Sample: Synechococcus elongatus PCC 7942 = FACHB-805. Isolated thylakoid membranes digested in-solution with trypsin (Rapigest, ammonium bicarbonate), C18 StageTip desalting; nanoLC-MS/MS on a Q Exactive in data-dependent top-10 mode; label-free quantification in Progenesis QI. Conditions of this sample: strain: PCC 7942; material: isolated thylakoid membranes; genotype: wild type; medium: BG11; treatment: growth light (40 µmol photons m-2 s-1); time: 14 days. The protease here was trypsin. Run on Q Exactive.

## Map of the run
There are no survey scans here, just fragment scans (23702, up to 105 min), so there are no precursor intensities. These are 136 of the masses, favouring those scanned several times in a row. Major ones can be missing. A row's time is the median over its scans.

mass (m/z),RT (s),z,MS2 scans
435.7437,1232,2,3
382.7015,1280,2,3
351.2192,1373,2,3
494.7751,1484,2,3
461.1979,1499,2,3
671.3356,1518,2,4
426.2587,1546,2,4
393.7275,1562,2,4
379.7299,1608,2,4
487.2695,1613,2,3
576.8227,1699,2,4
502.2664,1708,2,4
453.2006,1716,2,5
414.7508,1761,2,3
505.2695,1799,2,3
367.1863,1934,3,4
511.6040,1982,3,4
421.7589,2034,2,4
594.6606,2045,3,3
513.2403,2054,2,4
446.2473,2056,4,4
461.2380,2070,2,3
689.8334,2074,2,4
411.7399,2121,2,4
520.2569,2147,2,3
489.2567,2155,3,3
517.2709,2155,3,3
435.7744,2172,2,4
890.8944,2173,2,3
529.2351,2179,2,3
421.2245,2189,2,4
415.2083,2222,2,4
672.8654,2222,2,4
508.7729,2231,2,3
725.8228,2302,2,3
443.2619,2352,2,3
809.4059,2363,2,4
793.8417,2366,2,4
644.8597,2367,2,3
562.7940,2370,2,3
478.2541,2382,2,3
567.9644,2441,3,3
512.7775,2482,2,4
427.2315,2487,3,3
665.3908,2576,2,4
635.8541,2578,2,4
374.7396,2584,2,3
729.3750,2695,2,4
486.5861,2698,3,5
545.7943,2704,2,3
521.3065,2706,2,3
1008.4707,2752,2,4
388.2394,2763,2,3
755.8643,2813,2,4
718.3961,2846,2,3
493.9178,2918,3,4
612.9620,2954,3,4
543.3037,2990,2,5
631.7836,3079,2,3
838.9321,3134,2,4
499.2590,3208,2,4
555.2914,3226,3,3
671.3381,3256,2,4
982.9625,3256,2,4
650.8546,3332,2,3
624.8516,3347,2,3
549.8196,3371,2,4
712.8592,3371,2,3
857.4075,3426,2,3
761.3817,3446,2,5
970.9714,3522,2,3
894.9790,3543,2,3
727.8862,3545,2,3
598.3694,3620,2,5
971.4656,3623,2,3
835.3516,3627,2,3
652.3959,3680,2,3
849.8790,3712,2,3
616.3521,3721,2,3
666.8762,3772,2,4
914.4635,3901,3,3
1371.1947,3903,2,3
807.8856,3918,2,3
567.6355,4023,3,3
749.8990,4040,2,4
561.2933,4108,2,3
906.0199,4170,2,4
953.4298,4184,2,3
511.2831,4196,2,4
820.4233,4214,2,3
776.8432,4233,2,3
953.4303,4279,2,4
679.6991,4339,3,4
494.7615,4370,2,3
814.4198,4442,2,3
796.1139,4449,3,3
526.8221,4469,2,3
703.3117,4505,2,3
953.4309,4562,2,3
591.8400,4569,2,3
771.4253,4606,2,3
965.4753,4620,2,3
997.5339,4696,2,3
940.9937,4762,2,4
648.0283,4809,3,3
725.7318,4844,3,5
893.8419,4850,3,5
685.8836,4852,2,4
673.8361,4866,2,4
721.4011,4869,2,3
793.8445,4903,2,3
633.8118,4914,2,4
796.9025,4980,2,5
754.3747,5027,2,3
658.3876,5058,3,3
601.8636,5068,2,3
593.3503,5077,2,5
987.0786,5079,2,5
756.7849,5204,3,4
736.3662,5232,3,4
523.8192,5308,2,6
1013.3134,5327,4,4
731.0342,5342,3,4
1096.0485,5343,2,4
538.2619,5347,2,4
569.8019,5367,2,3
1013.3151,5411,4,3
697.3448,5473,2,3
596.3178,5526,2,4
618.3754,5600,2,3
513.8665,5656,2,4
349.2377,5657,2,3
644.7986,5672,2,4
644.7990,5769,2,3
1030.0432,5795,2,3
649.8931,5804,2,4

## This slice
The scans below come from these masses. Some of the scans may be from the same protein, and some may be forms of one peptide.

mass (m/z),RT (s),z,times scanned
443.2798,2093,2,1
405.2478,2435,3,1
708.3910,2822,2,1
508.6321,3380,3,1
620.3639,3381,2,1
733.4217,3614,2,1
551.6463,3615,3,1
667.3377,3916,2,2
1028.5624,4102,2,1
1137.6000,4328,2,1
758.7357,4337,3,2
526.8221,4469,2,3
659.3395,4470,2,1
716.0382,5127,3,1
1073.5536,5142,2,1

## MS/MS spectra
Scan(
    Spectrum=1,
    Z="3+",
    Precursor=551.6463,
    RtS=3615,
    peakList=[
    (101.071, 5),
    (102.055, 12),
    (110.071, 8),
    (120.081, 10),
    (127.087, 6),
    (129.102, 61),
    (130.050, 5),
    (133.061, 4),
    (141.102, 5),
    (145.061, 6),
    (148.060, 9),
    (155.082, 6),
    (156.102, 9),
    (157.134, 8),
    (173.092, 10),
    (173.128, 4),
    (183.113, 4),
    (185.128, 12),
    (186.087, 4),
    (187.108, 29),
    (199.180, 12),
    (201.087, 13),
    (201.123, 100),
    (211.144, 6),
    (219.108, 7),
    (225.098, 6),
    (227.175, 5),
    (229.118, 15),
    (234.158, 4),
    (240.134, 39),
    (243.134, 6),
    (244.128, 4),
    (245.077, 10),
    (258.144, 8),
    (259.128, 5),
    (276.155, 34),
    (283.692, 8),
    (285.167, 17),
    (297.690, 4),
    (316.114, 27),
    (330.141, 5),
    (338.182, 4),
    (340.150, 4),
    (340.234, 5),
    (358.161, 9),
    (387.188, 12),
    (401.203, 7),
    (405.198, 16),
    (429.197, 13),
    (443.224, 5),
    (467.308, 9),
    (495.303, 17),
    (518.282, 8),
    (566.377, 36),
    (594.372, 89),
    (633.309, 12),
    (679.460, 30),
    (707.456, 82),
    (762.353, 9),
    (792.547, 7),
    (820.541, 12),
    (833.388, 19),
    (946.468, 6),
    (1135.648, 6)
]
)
ID: AGRPLVIIAEDIEKE (99%)
Source protein: Chaperonin GroEL (groEL, P22879)
Labelled peaks: 594.372 is b(6)+ | 707.456 is b(7)+ | 566.377 is a(6)+ | 276.155 is y(2)+ | 679.460 is a(7)+ | 316.114 is int AED | 833.388 is y(7)+ | 495.303 is b(5)+ | 285.167 is b(3)+ | 405.198 is y(3)+ | 429.197 is int IAED | 633.309 is y(5)+ | 820.541 is b(8)+ | 102.055 is imm(E) | 387.188 is y(3)-H2O+ | 467.308 is a(5)+ | 148.060 is y(1)+ | 762.353 is y(6)+ | 358.161 is int EDI | 258.144 is y(2)-H2O+ | 518.282 is y(4)+ | 792.547 is a(8)+ | 1135.648 is b(11)+ | 946.468 is y(8)+ | 130.050 is y(1)-H2O+ | 101.071 is a(2)+ | 259.128 is y(2)-NH3+ | 297.690 is b(6)++ | 340.150 is int EDI-H2O

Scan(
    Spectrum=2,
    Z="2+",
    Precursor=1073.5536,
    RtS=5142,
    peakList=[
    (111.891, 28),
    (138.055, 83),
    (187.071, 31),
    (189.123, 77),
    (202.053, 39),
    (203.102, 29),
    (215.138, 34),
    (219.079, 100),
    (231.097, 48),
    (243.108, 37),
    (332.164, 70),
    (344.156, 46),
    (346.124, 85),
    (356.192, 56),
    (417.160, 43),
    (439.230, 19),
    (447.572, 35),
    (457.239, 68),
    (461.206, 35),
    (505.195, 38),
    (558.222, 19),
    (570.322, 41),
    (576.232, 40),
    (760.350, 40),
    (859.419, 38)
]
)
ID: AM(+15.99)LEDIAVLTGGQLITEDAGL (90%)
Source protein: Chaperonin GroEL (groEL, P22879)
Labelled peaks: 219.079 is b(2)+ | 346.124 is int TED | 189.123 is y(2)+ | 332.164 is b(3)+ | 356.192 is int GGQL | 344.156 is int TGGQ | 417.160 is int TEDA | 760.350 is b(7)+ | 576.232 is b(5)+ | 505.195 is int M(+15.99)LED | 859.419 is b(8)+ | 243.108 is int GGQ | 461.206 is b(4)+ | 558.222 is b(5)-H2O+

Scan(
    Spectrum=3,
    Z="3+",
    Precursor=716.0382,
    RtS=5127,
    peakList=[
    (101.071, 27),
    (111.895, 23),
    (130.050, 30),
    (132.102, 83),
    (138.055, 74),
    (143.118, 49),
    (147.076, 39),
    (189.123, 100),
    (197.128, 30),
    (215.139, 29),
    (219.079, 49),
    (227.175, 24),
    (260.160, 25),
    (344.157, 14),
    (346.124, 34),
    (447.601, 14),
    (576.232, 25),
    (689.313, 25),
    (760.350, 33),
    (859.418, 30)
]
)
The same neutral mass as scan 2, in a different charge state and at about the same time. The peaks in common include scan 2's b(2)+, b(5)+, b(7)+, b(8)+ and y(2)+.
ID: AM(+15.99)LEDIAVLTGGQLITEDAGL (90%)
Source protein: Chaperonin GroEL (groEL, P22879)
Labelled peaks: 189.123 is y(2)+ | 132.102 is y(1)+ | 219.079 is b(2)+ | 346.124 is int TED | 760.350 is b(7)+ | 859.418 is b(8)+ | 197.128 is int LT-H2O | 215.139 is int LT | 101.071 is imm(Q) | 689.313 is b(6)+ | 260.160 is y(3)+ | 576.232 is b(5)+ | 227.175 is int LI | 344.157 is int TGGQ

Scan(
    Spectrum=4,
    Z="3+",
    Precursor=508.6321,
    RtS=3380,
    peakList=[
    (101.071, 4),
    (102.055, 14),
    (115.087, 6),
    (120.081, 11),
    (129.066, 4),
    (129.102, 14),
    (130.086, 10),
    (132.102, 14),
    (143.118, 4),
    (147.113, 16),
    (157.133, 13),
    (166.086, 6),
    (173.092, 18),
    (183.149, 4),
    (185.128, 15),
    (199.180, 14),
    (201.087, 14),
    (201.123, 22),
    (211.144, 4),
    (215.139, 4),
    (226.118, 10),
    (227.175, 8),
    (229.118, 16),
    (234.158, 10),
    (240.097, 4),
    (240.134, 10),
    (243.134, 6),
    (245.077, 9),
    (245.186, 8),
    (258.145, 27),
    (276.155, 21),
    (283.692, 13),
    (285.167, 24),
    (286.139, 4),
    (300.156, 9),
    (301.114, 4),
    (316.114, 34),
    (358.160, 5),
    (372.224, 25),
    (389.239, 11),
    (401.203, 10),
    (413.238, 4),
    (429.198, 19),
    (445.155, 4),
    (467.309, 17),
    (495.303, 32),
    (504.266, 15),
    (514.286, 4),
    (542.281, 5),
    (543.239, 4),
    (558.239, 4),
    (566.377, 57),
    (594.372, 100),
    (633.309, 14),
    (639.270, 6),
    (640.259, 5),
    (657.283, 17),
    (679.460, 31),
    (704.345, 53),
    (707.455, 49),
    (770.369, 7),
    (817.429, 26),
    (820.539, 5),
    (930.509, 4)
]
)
Against scan 1, this peptide measures about 129.04 Da lighter. Shared peaks include scan 1's b(3)+, b(5)+, b(6)+, b(7)+ and b(8)+. Moved by the same mass: scan 1's y(2)+ to 147.113 (y(1)+ here), y(3)+ to 276.155 (y(2)+ here), y(4)+ to 389.239 (y(3)+ here), y(5)+ to 504.266 (y(4)+ here), y(6)+ to 633.309 (y(5)+ here).
ID: AGRPLVIIAEDIEK (99%)
Source protein: Chaperonin GroEL (groEL, P22879)
Labelled peaks: 594.372 is b(6)+ | 566.377 is a(6)+ | 704.345 is y(6)+ | 707.455 is b(7)+ | 316.114 is int AED | 495.303 is b(5)+ | 679.460 is a(7)+ | 258.145 is y(2)-H2O+ | 817.429 is y(7)+ | 285.167 is b(3)+ | 201.123 is int DI-CO | 276.155 is y(2)+ | 429.198 is int IAED | 173.092 is int AE-CO | 467.309 is a(5)+ | 147.113 is y(1)+ | 229.118 is int DI | 504.266 is y(4)+ | 185.128 is int IA | 199.180 is int II-CO | 129.102 is y(1)-H2O+ | 633.309 is y(5)+ | 201.087 is int AE | 102.055 is imm(E) | 157.133 is int IA-CO | 389.239 is y(3)+ | 130.086 is y(1)-NH3+ | 245.077 is int ED | 227.175 is int II | 243.134 is int IE | 358.160 is int EDI | 820.539 is b(8)+ | 101.071 is a(2)+ | 930.509 is y(8)+ | 183.149 is int PL-CO | 129.066 is b(2)+ | 211.144 is int PL | 215.139 is int IE-CO

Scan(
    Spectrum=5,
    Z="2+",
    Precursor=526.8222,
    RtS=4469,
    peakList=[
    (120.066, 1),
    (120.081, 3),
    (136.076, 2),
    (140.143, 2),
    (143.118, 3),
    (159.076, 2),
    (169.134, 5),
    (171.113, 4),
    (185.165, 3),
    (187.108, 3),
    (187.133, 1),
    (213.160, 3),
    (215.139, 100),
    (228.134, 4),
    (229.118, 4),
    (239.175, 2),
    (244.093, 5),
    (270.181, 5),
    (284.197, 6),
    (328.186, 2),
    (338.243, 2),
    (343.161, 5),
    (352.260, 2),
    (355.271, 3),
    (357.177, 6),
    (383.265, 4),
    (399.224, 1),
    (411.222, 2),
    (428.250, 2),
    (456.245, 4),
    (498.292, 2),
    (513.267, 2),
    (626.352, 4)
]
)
ID: IGLVQDLVPV (98%)
Source protein: Chaperonin GroEL (groEL, P22879)
Labelled peaks: 215.139 is y(2)+ | 357.177 is int QDL | 284.197 is b(3)+ | 343.161 is int VQD | 244.093 is int QD | 270.181 is int GLV | 456.245 is int LVQD | 228.134 is int VQ | 626.352 is b(6)+ | 171.113 is b(2)+ | 229.118 is int DL | 383.265 is b(4)+ | 185.165 is int LV-CO | 355.271 is a(4)+ | 143.118 is a(2)+ | 213.160 is int LV | 328.186 is int DLV

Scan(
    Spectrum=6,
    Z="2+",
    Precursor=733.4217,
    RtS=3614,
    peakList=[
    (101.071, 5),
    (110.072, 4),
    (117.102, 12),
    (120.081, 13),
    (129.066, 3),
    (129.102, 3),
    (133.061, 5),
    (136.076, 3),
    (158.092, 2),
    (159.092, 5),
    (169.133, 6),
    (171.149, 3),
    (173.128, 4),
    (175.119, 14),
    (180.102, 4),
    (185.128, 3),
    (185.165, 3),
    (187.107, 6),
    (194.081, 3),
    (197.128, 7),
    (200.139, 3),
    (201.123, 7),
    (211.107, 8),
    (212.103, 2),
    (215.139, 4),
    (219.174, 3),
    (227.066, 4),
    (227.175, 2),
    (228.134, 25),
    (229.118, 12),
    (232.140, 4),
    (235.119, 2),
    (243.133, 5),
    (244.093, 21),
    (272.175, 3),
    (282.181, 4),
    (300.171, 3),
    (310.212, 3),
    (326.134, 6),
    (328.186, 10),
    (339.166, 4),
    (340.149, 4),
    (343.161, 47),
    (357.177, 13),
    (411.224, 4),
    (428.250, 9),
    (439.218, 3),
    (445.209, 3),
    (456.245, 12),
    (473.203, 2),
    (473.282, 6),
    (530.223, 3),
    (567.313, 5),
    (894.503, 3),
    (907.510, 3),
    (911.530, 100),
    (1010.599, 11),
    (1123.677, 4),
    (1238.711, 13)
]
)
ID: VQDLVPVLEQVAR (99%)
Source protein: Chaperonin GroEL (groEL, P22879)
Labelled peaks: 911.530 is y(8)+ | 343.161 is b(3)+ | 228.134 is b(2)+ | 244.093 is int QD | 175.119 is y(1)+ | 357.177 is int QDL | 1238.711 is y(11)+ | 229.118 is int DL | 456.245 is b(4)+ | 1010.599 is y(9)+ | 328.186 is int DLV | 428.250 is a(4)+ | 211.107 is b(2)-NH3+ | 201.123 is int DL-CO | 197.128 is int VP | 473.282 is y(4)+ | 326.134 is b(3)-NH3+ | 169.133 is int VP-CO | 101.071 is imm(Q) | 243.133 is int LE | 567.313 is int PVLEQ | 1123.677 is y(10)+ | 215.139 is int LE-CO | 310.212 is int LVP | 439.218 is b(4)-NH3+ | 200.139 is a(2)+ | 894.503 is y(8)-NH3+ | 158.092 is y(1)-NH3+

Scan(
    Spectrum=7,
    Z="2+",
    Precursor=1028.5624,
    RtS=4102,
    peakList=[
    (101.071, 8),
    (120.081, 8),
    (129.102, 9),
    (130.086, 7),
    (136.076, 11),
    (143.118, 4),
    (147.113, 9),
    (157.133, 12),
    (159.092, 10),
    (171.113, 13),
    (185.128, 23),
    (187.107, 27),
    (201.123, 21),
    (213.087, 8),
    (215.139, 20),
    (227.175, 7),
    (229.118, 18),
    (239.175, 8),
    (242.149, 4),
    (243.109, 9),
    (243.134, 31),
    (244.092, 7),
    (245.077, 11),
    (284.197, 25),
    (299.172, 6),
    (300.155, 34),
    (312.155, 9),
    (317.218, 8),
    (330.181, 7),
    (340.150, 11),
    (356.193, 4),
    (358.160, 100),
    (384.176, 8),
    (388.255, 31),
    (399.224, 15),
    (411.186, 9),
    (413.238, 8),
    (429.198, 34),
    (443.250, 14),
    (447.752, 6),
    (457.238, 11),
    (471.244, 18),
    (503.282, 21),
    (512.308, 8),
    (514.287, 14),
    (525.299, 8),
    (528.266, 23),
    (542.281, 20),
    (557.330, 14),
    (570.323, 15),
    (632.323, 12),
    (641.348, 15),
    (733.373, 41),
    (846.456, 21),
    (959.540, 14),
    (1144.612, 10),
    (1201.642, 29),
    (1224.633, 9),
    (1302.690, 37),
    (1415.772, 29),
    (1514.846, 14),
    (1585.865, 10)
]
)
ID: LEDIAVLTGGQLITEDAGLK (99%)
Source protein: Chaperonin GroEL (groEL, P22879)
Labelled peaks: 358.160 is b(3)+ | 733.373 is y(7)+ | 1302.690 is y(13)+ | 429.198 is int EDIA | 300.155 is int DIA | 243.134 is b(2)+ | 388.255 is y(4)+ | 1415.772 is y(14)+ | 1201.642 is y(12)+ | 284.197 is int IAV | 185.128 is int IA | 201.123 is int DI-CO | 503.282 is y(5)+ | 846.456 is y(8)+ | 215.139 is a(2)+ | 542.281 is b(5)+ | 471.244 is b(4)+ | 229.118 is int DI | 641.348 is b(6)+ | 399.224 is int DIAV | 959.540 is y(9)+ | 1514.846 is y(15)+ | 443.250 is a(4)+ | 514.287 is a(5)+ | 171.113 is int AV | 157.133 is int IA-CO | 632.323 is y(6)+ | 340.150 is b(3)-H2O+ | 245.077 is int ED | 1585.865 is y(16)+ | 1144.612 is y(11)+ | 129.102 is y(1)-H2O+ | 243.109 is int GGQ | 147.113 is y(1)+ | 101.071 is imm(Q) | 317.218 is y(3)+ | 227.175 is int LI | 244.092 is int DAG | 130.086 is y(1)-NH3+ | 299.172 is int GQL | 356.193 is int GGQL | 143.118 is int AV-CO | 242.149 is int QL

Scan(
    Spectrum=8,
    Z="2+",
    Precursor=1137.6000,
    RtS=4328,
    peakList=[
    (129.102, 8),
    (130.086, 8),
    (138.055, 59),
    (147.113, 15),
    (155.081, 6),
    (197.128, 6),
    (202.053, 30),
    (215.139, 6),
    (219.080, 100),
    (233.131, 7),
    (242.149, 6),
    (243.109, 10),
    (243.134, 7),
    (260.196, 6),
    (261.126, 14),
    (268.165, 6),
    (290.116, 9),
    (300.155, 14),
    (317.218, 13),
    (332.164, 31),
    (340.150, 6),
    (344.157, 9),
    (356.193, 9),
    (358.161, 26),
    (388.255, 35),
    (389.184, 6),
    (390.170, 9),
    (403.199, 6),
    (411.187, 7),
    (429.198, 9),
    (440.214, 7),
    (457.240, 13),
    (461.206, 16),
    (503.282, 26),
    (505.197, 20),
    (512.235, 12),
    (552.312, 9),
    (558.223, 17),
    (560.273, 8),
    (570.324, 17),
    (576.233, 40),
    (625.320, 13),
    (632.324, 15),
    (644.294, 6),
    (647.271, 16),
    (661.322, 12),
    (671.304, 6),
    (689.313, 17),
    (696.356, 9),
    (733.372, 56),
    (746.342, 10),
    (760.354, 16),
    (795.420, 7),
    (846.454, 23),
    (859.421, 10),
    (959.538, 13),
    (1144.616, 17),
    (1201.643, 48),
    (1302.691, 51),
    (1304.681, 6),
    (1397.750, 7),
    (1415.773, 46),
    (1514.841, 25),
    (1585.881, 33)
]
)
Compared with scan 3, this peptide measures about 128.09 Da heavier. Shared peaks include scan 3's b(2)+, b(5)+, b(6)+, b(7)+ and b(8)+. Moved by the same mass: that scan's y(1)+ to 260.196 (y(2)+ here), y(2)+ to 317.218 (y(3)+ here), y(3)+ to 388.255 (y(4)+ here).
ID: AM(+15.99)LEDIAVLTGGQLITEDAGLK (99%)
Source protein: Chaperonin GroEL (groEL, P22879)
Labelled peaks: 219.080 is b(2)+ | 733.372 is y(7)+ | 1302.691 is y(13)+ | 1201.643 is y(12)+ | 1415.773 is y(14)+ | 576.233 is b(5)+ | 388.255 is y(4)+ | 1585.881 is y(16)+ | 332.164 is b(3)+ | 503.282 is y(5)+ | 358.161 is int LED | 1514.841 is y(15)+ | 846.454 is y(8)+ | 505.197 is int M(+15.99)LED | 689.313 is b(6)+ | 558.223 is b(5)-H2O+ | 1144.616 is y(11)+ | 760.354 is b(7)+ | 461.206 is b(4)+ | 632.324 is y(6)+ | 147.113 is y(1)+ | 300.155 is int DIA | 261.126 is int M(+15.99)L | 625.320 is b(6)-CH4SO+ | 317.218 is y(3)+ | 959.538 is y(9)+ | 661.322 is a(6)+ | 512.235 is b(5)-CH4SO+ | 859.421 is b(8)+ | 243.109 is int GGQ | 696.356 is b(7)-CH4SO+ | 390.170 is int M(+15.99)LE | 344.157 is int TGGQ | 356.193 is int GGQL | 429.198 is int EDIA | 129.102 is y(1)-H2O+ | 130.086 is y(1)-NH3+ | 795.420 is b(8)-CH4SO+ | 243.134 is int LE | 1397.750 is y(14)-H2O+ | 233.131 is int M(+15.99)L-CO | 215.139 is int LT | 197.128 is int LT-H2O | 242.149 is int QL | 671.304 is b(6)-H2O+ | 340.150 is int LED-H2O | 155.081 is b(2)-CH4SO+ | 268.165 is b(3)-CH4SO+ | 260.196 is y(2)+

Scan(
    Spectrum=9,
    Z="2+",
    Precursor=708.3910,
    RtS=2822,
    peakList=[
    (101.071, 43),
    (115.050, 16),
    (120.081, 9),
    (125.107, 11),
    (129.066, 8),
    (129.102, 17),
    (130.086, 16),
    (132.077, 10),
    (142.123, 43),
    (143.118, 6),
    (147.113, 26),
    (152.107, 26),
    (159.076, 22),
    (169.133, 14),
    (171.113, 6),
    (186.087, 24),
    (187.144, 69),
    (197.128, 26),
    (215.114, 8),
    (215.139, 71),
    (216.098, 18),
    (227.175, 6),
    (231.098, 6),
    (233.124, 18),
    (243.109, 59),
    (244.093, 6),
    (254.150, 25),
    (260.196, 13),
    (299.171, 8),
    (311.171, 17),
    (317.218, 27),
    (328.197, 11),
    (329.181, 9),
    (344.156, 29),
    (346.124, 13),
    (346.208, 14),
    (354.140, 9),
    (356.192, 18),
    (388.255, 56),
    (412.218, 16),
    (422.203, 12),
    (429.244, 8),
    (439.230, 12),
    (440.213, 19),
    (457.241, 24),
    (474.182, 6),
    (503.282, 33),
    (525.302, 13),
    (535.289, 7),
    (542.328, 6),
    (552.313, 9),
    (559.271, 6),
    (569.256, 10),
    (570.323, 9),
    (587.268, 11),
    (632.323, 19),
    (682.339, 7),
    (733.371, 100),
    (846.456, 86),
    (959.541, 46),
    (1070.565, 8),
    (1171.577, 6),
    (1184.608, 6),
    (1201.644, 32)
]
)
Compared with scan 7, this peptide measures about 640.34 Da lighter. The peaks in common include scan 7's y(3)+, y(4)+, y(5)+, y(6)+, y(7)+, y(8)+, y(9)+ and y(12)+.
ID: LTGGQLITEDAGLK (99%)
Source protein: Chaperonin GroEL (groEL, P22879)
Labelled peaks: 733.371 is y(7)+ | 846.456 is y(8)+ | 215.139 is b(2)+ | 187.144 is a(2)+ | 243.109 is int GGQ | 388.255 is y(4)+ | 959.541 is y(9)+ | 101.071 is imm(Q) | 503.282 is y(5)+ | 1201.644 is y(12)+ | 344.156 is int TGGQ | 317.218 is y(3)+ | 147.113 is y(1)+ | 197.128 is b(2)-H2O+ | 254.150 is b(3)-H2O+ | 186.087 is int GQ | 457.241 is b(5)+ | 159.076 is int TG | 632.323 is y(6)+ | 440.213 is b(5)-NH3+ | 356.192 is int GGQL | 216.098 is int TGG | 311.171 is b(4)-H2O+ | 129.102 is y(1)-H2O+ | 115.050 is int GG | 130.086 is y(1)-NH3+ | 260.196 is y(2)+ | 346.124 is int TED | 439.230 is b(5)-H2O+ | 329.181 is b(4)+ | 552.313 is b(6)-H2O+ | 570.323 is b(6)+ | 1070.565 is y(10)-NH3+ | 129.066 is int AG | 429.244 is a(5)+ | 299.171 is int GQL | 227.175 is int LI | 231.098 is int TE | 542.328 is a(6)+ | 244.093 is int DAG | 171.113 is int GL | 143.118 is int GL-CO | 1184.608 is y(12)-NH3+

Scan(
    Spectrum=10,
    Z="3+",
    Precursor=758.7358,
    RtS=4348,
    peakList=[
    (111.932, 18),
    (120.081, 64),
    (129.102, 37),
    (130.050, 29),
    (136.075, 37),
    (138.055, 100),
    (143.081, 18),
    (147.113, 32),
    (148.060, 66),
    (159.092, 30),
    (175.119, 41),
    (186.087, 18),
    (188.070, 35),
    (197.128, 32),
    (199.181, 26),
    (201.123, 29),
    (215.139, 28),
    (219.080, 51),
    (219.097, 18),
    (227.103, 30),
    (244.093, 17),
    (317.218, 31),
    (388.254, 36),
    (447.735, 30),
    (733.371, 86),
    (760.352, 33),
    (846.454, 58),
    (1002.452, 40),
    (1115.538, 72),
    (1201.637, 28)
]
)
Same neutral mass as scan 8, at another charge and at about the same time. Shared peaks include scan 8's b(2)+, b(7)+, y(1)+, y(3)+, y(4)+, y(7)+, y(8)+ and y(12)+.
ID: AM(+15.99)LEDIAVLTGGQLITEDAGLK (90%)
Source protein: Chaperonin GroEL (groEL, P22879)
Labelled peaks: 733.371 is y(7)+ | 846.454 is y(8)+ | 219.080 is b(2)+ | 129.102 is y(1)-H2O+ | 388.254 is y(4)+ | 760.352 is b(7)+ | 147.113 is y(1)+ | 317.218 is y(3)+ | 1201.637 is y(12)+ | 244.093 is int DAG

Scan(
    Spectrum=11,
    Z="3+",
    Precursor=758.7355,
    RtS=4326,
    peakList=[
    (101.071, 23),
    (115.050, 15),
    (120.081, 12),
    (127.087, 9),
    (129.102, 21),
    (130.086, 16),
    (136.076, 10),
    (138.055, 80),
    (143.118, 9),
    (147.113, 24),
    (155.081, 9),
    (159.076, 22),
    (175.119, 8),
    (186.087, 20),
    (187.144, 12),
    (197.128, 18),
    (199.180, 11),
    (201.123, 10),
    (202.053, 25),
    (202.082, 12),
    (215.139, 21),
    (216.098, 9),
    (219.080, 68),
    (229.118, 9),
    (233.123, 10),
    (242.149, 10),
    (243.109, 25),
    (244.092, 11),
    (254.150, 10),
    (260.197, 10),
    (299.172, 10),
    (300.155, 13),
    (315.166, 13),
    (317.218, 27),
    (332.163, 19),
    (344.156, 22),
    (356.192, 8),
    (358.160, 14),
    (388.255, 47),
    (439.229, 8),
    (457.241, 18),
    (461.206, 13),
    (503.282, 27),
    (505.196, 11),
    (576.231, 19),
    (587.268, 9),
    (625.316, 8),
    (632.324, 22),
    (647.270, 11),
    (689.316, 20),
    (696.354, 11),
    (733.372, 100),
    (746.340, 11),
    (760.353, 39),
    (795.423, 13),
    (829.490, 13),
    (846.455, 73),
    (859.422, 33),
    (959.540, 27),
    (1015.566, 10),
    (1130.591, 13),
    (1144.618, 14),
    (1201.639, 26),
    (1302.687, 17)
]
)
The same neutral mass as scan 8, at another charge and at about the same time. The peaks in common include scan 8's y(5)+, y(6)+, y(7)+, y(8)+, y(9)+, y(11)+, y(12)+ and y(13)+.
ID: AM(+15.99)LEDIAVLTGGQLITEDAGLK (99%)
Source protein: Chaperonin GroEL (groEL, P22879)
Labelled peaks: 733.372 is y(7)+ | 846.455 is y(8)+ | 219.080 is b(2)+ | 388.255 is y(4)+ | 760.353 is b(7)+ | 859.422 is b(8)+ | 503.282 is y(5)+ | 959.540 is y(9)+ | 317.218 is y(3)+ | 1201.639 is y(12)+ | 243.109 is int GGQ | 147.113 is y(1)+ | 101.071 is imm(Q) | 159.076 is int TG | 632.324 is y(6)+ | 344.156 is int TGGQ | 215.139 is int LT | 129.102 is y(1)-H2O+ | 689.316 is b(6)+ | 186.087 is int GQ | 576.231 is b(5)+ | 332.163 is b(3)+ | 197.128 is int LT-H2O | 1302.687 is y(13)+ | 130.086 is y(1)-NH3+ | 115.050 is int GG | 1144.618 is y(11)+ | 358.160 is int LED | 300.155 is int DIA | 795.423 is b(8)-CH4SO+ | 461.206 is b(4)+ | 187.144 is int LT-CO | 696.354 is b(7)-CH4SO+ | 505.196 is int M(+15.99)LED | 244.092 is int DAG | 260.197 is y(2)+ | 299.172 is int GQL | 242.149 is int QL | 201.123 is int DI-CO | 216.098 is int TGG | 229.118 is int DI | 155.081 is b(2)-CH4SO+ | 625.316 is b(6)-CH4SO+ | 356.192 is int GGQL
Likely also present: NSLADWGNLLGSIR (2+, m/z 758.40): 175.119 is y(1)+ | 202.082 is b(2)+ | 315.166 is b(3)+ | 829.490 is y(8)+ | 1015.566 is y(9)+ | 1130.591 is y(10)+

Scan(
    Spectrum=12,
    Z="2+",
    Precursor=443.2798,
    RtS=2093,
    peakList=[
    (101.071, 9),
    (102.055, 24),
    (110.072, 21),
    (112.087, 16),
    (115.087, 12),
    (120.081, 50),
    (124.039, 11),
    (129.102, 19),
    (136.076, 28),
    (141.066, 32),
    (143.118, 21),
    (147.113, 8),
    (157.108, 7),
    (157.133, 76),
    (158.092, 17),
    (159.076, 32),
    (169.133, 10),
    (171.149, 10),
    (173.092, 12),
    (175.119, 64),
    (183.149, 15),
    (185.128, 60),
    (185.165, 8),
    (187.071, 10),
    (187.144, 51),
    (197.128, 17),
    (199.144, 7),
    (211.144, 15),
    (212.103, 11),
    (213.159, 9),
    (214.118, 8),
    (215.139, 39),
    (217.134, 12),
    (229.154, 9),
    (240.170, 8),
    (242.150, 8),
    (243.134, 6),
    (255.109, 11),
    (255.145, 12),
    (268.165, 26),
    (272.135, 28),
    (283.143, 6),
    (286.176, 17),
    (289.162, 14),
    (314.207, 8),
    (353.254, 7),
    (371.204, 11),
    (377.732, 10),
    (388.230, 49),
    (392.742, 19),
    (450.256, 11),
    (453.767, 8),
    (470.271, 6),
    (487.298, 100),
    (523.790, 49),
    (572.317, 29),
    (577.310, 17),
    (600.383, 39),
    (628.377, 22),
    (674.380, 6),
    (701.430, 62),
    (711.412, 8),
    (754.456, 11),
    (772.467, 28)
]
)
ID: LATLVVNR (99%)
Source protein: Chaperonin GroEL (groEL, P22879)
Labelled peaks: 487.298 is y(4)+ | 157.133 is a(2)+ | 175.119 is y(1)+ | 701.430 is y(6)+ | 185.128 is b(2)+ | 187.144 is int TL-CO | 388.230 is y(3)+ | 600.383 is y(5)+ | 215.139 is int TL | 772.467 is y(7)+ | 272.135 is y(2)-NH3+ | 268.165 is b(3)-H2O+ | 158.092 is y(1)-NH3+ | 197.128 is int TL-H2O | 286.176 is b(3)+ | 112.087 is imm(R-NH3) | 289.162 is y(2)+ | 173.092 is int AT | 754.456 is y(7)-H2O+ | 371.204 is y(3)-NH3+ | 377.732 is y(7)-H2O++ | 171.149 is int VV-CO | 213.159 is int LV | 185.165 is int LV-CO | 214.118 is int VN | 314.207 is int TLV | 157.108 is y(1)-H2O+ | 199.144 is int VV | 470.271 is y(4)-NH3+

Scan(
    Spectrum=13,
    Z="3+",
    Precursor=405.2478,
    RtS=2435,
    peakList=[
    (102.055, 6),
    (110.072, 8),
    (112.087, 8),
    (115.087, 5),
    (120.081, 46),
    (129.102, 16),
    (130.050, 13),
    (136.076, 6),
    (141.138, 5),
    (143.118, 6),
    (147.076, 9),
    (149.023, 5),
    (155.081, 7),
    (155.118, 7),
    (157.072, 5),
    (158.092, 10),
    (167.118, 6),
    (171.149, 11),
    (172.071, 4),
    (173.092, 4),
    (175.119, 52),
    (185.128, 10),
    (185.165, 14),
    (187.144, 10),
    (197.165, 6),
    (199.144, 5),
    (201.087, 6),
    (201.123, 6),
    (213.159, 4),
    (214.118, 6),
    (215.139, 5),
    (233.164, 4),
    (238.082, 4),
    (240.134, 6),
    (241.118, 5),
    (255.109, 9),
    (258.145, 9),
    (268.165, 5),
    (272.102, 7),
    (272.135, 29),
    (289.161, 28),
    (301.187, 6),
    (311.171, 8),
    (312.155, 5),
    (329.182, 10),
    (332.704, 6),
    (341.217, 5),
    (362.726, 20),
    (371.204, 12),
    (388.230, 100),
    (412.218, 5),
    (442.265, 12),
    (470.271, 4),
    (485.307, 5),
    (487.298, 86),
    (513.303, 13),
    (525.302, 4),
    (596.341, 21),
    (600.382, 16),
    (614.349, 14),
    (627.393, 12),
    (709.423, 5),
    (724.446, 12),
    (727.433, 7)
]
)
Relative to scan 12, this peptide measures about 328.18 Da heavier. The peaks in common include that scan's y(1)+, y(2)+, y(3)+, y(4)+ and y(5)+. Moved by the same mass: that scan's b(2)+ to 513.303 (b(5)+ here), b(3)+ to 614.349 (b(6)+ here).
ID: KEALATLVVNR (99%)
Source protein: Chaperonin GroEL (groEL, P22879)
Labelled peaks: 388.230 is y(3)+ | 487.298 is y(4)+ | 175.119 is y(1)+ | 272.135 is y(2)-NH3+ | 289.161 is y(2)+ | 596.341 is b(6)-H2O+ | 600.382 is y(5)+ | 614.349 is b(6)+ | 185.165 is int LV-CO | 513.303 is b(5)+ | 442.265 is b(4)+ | 371.204 is y(3)-NH3+ | 171.149 is int VV-CO | 187.144 is int TL-CO | 185.128 is int AL | 158.092 is y(1)-NH3+ | 329.182 is b(3)+ | 258.145 is b(2)+ | 112.087 is imm(R-NH3) | 311.171 is b(3)-H2O+ | 155.081 is int AT-H2O | 727.433 is b(7)+ | 214.118 is int VN | 240.134 is b(2)-H2O+ | 201.087 is int EA | 301.187 is a(3)+ | 102.055 is imm(E) | 241.118 is b(2)-NH3+ | 199.144 is int VV | 485.307 is a(5)+ | 215.139 is int TL | 312.155 is b(3)-NH3+ | 709.423 is b(7)-H2O+ | 213.159 is int LV | 470.271 is y(4)-NH3+ | 173.092 is int AT

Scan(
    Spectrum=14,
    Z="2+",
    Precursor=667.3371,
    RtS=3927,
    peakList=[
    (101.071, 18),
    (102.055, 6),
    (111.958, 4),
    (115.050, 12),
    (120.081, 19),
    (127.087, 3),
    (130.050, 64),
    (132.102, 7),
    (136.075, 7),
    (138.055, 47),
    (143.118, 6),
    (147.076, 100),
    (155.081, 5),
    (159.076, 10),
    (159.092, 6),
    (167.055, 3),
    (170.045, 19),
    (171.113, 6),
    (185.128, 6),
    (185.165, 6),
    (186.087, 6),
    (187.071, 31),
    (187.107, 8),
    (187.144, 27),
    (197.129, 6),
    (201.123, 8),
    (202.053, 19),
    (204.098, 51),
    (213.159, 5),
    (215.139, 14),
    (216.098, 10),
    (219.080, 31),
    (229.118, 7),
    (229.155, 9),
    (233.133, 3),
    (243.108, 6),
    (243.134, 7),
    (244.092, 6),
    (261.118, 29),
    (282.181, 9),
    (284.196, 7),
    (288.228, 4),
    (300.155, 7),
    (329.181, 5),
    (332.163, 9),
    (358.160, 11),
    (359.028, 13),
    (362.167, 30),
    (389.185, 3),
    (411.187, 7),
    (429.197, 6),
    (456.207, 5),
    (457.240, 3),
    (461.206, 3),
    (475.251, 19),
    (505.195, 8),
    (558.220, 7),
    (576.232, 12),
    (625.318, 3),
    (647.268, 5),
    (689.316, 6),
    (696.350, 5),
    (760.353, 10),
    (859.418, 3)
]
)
Against scan 2, this peptide measures about 812.43 Da lighter. Recurring here: that scan's b(2)+, b(3)+, b(4)+, b(5)+, b(7)+ and b(8)+.
ID: AM(+15.99)LEDIAVLTGGQ (99%)
Source protein: Chaperonin GroEL (groEL, P22879)
Labelled peaks: 147.076 is y(1)+ | 130.050 is y(1)-NH3+ | 204.098 is y(2)+ | 187.071 is y(2)-NH3+ | 219.080 is b(2)+ | 362.167 is y(4)+ | 261.118 is y(3)+ | 187.144 is int LT-CO | 475.251 is y(5)+ | 101.071 is imm(Q) | 215.139 is int LT | 115.050 is int GG | 576.232 is b(5)+ | 358.160 is int LED | 216.098 is int TGG | 159.076 is int TG | 760.353 is b(7)+ | 332.163 is b(3)+ | 505.195 is int M(+15.99)LED | 201.123 is int DI-CO | 284.196 is int IAV | 558.220 is b(5)-H2O+ | 243.134 is int LE | 300.155 is int DIA | 229.118 is int DI | 185.128 is int IA | 243.108 is y(3)-H2O+ | 244.092 is y(3)-NH3+ | 186.087 is y(2)-H2O+ | 171.113 is int AV | 185.165 is int VL-CO | 102.055 is imm(E) | 689.316 is b(6)+ | 143.118 is int AV-CO | 197.129 is int LT-H2O | 429.197 is int EDIA | 155.081 is b(2)-CH4SO+ | 696.350 is b(7)-CH4SO+ | 213.159 is int VL | 329.181 is int LTGG | 859.418 is b(8)+ | 625.318 is b(6)-CH4SO+ | 461.206 is b(4)+ | 457.240 is y(5)-H2O+

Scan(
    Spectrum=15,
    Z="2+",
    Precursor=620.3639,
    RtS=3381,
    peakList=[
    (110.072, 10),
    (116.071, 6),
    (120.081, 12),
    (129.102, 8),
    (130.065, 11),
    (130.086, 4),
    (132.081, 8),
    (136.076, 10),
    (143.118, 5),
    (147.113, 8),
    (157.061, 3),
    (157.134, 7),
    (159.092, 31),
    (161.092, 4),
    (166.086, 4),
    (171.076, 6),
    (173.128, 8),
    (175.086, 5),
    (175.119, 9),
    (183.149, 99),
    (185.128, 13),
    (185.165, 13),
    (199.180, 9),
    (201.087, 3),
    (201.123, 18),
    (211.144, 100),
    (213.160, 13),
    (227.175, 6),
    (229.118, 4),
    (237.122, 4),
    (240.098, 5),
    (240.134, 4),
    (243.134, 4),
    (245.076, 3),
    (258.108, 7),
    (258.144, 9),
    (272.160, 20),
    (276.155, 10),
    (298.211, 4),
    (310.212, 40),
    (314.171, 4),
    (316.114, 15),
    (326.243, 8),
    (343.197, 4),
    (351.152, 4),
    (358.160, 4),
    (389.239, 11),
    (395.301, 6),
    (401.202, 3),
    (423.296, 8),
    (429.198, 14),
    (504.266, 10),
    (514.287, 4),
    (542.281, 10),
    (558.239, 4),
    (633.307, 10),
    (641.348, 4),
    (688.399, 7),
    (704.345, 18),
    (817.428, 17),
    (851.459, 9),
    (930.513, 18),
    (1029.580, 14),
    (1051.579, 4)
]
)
Against scan 4, this peptide measures about 284.16 Da lighter. Recurring here: that scan's y(1)+, y(2)+, y(3)+, y(4)+, y(5)+, y(6)+, y(7)+ and y(8)+. Shifted by that mass: scan 4's b(5)+ to 211.144 (b(2)+ here), b(6)+ to 310.212 (b(3)+ here), b(7)+ to 423.296 (b(4)+ here).
ID: PLVIIAEDIEK (99%)
Source protein: Chaperonin GroEL (groEL, P22879)
Labelled peaks: 211.144 is b(2)+ | 183.149 is a(2)+ | 310.212 is b(3)+ | 201.123 is int DI-CO | 930.513 is y(8)+ | 704.345 is y(6)+ | 817.428 is y(7)+ | 316.114 is int AED | 429.198 is int IAED | 1029.580 is y(9)+ | 185.128 is int IA | 213.160 is int LV | 185.165 is int LV-CO | 389.239 is y(3)+ | 504.266 is y(4)+ | 633.307 is y(5)+ | 276.155 is y(2)+ | 258.144 is y(2)-H2O+ | 199.180 is int II-CO | 147.113 is y(1)+ | 129.102 is y(1)-H2O+ | 326.243 is int LVI | 423.296 is b(4)+ | 157.134 is int IA-CO | 227.175 is int II | 395.301 is a(4)+ | 298.211 is int IIA | 243.134 is int IE | 130.086 is y(1)-NH3+ | 229.118 is int DI | 314.171 is int IAE | 358.160 is int EDI | 201.087 is int AE | 245.076 is int ED

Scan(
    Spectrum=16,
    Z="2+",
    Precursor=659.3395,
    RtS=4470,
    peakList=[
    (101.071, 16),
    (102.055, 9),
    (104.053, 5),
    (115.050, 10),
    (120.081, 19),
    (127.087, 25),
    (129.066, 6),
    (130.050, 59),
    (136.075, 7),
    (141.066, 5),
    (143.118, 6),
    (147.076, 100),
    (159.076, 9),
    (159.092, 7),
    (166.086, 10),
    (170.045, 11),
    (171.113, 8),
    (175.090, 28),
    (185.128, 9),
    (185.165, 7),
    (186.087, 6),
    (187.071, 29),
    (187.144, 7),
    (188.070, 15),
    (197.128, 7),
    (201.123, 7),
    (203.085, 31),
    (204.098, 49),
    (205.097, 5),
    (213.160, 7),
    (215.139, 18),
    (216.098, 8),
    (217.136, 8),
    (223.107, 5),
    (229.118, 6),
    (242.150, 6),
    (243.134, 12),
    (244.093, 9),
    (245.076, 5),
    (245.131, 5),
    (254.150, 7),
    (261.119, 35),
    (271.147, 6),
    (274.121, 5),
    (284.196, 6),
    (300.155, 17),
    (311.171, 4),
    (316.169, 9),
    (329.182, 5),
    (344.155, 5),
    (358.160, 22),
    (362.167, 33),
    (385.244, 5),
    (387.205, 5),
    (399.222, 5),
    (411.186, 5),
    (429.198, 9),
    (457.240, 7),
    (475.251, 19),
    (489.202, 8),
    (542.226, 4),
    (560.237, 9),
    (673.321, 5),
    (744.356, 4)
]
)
Against scan 14, the neutral mass is about 16.00 Da lighter. The peaks in common include that scan's y(1)+, y(2)+, y(3)+, y(4)+ and y(5)+. Shifted by that mass: that scan's b(2)+ to 203.085, b(3)+ to 316.169, b(5)+ to 560.237, b(6)+ to 673.321, b(7)+ to 744.356.
ID: AMLEDIAVLTGGQ (99%)
Source protein: Chaperonin GroEL (groEL, P22879)
Labelled peaks: 147.076 is y(1)+ | 130.050 is y(1)-NH3+ | 204.098 is y(2)+ | 261.119 is y(3)+ | 362.167 is y(4)+ | 203.085 is b(2)+ | 187.071 is y(2)-NH3+ | 175.090 is a(2)+ | 358.160 is int LED | 475.251 is y(5)+ | 215.139 is int LT | 300.155 is int DIA | 101.071 is imm(Q) | 243.134 is int LE | 115.050 is int GG | 244.093 is y(3)-NH3+ | 159.076 is int TG | 560.237 is b(5)+ | 429.198 is int EDIA | 102.055 is imm(E) | 185.128 is int IA | 316.169 is b(3)+ | 489.202 is int MLED | 217.136 is int ML-CO | 216.098 is int TGG | 171.113 is int AV | 185.165 is int VL-CO | 197.128 is int LT-H2O | 213.160 is int VL | 457.240 is y(5)-H2O+ | 201.123 is int DI-CO | 187.144 is int LT-CO | 143.118 is int AV-CO | 284.196 is int IAV | 186.087 is y(2)-H2O+ | 129.066 is y(1)-H2O+ | 229.118 is int DI | 344.155 is y(4)-H2O+ | 104.053 is imm(M) | 673.321 is b(6)+ | 245.131 is int ML | 329.182 is int LTGG | 141.066 is int TG-H2O | 245.076 is int ED | 399.222 is int DIAV | 385.244 is int AVLT | 744.356 is b(7)+ | 542.226 is b(5)-H2O+

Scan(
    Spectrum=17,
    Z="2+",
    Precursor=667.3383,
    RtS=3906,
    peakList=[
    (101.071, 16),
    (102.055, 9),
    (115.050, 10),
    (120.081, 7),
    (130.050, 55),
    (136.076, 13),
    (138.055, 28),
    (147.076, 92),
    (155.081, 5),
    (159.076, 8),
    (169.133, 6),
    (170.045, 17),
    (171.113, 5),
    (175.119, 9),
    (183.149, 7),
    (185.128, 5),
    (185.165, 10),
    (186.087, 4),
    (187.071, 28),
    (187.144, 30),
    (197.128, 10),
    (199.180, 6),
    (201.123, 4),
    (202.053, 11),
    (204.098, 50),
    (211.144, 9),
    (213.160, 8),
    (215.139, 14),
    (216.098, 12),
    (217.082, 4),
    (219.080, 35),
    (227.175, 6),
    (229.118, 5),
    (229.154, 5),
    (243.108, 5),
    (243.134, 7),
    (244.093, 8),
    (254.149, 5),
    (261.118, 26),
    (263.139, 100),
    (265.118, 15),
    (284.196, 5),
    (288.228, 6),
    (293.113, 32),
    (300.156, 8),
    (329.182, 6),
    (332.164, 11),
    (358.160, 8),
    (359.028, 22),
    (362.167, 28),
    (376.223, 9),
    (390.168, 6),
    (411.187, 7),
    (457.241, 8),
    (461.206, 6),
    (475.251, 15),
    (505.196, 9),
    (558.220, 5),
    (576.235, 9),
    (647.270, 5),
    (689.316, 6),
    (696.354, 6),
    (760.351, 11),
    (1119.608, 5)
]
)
Same precursor as scan 14 and at about the same time. Recurring here: that scan's b(5)+, b(6)+, b(7)+, y(1)+, y(2)+, y(3)+, y(4)+ and y(5)+.
ID: AM(+15.99)LEDIAVLTGGQ (99%)
Source protein: Chaperonin GroEL (groEL, P22879)
Labelled peaks: 147.076 is y(1)+ | 130.050 is y(1)-NH3+ | 204.098 is y(2)+ | 219.080 is b(2)+ | 187.144 is int LT-CO | 362.167 is y(4)+ | 187.071 is y(2)-NH3+ | 261.118 is y(3)+ | 101.071 is imm(Q) | 475.251 is y(5)+ | 215.139 is int LT | 216.098 is int TGG | 760.351 is b(7)+ | 332.164 is b(3)+ | 197.128 is int LT-H2O | 115.050 is int GG | 185.165 is int VL-CO | 505.196 is int M(+15.99)LED | 576.235 is b(5)+ | 102.055 is imm(E) | 159.076 is int TG | 213.160 is int VL | 358.160 is int LED | 300.156 is int DIA | 457.241 is y(5)-H2O+ | 244.093 is y(3)-NH3+ | 243.134 is int LE | 461.206 is b(4)+ | 696.354 is b(7)-CH4SO+ | 329.182 is int LTGG | 390.168 is int M(+15.99)LE | 689.316 is b(6)+ | 171.113 is int AV | 243.108 is y(3)-H2O+ | 229.118 is int DI | 558.220 is b(5)-H2O+ | 155.081 is b(2)-CH4SO+ | 185.128 is int IA | 284.196 is int IAV | 201.123 is int DI-CO | 186.087 is y(2)-H2O+

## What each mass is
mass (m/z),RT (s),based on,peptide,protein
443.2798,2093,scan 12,LATLVVNR,groEL
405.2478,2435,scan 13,KEALATLVVNR,groEL
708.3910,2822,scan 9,LTGGQLITEDAGLK,groEL
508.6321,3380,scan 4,AGRPLVIIAEDIEK,groEL
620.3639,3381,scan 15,PLVIIAEDIEK,groEL
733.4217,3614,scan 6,VQDLVPVLEQVAR,groEL
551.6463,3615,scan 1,AGRPLVIIAEDIEKE,groEL
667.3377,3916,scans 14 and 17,AM(+15.99)LEDIAVLTGGQ,groEL
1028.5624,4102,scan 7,LEDIAVLTGGQLITEDAGLK,groEL
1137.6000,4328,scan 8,AM(+15.99)LEDIAVLTGGQLITEDAGLK,groEL
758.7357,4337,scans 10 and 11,AM(+15.99)LEDIAVLTGGQLITEDAGLK,groEL
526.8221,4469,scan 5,IGLVQDLVPV,groEL
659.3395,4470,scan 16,AMLEDIAVLTGGQ,groEL
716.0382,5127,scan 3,AM(+15.99)LEDIAVLTGGQLITEDAGL,groEL
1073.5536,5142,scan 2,AM(+15.99)LEDIAVLTGGQLITEDAGL,groEL

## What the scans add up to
- Scans 1, 2, 3, 4, 5, 6, 7, 8, 9, 10, 11, 12, 13, 14, 15, 16 and 17: 12 peptides of Chaperonin GroEL (groEL, P22879). These scans cover residues 226-265 and 286-307 of its 544 residues.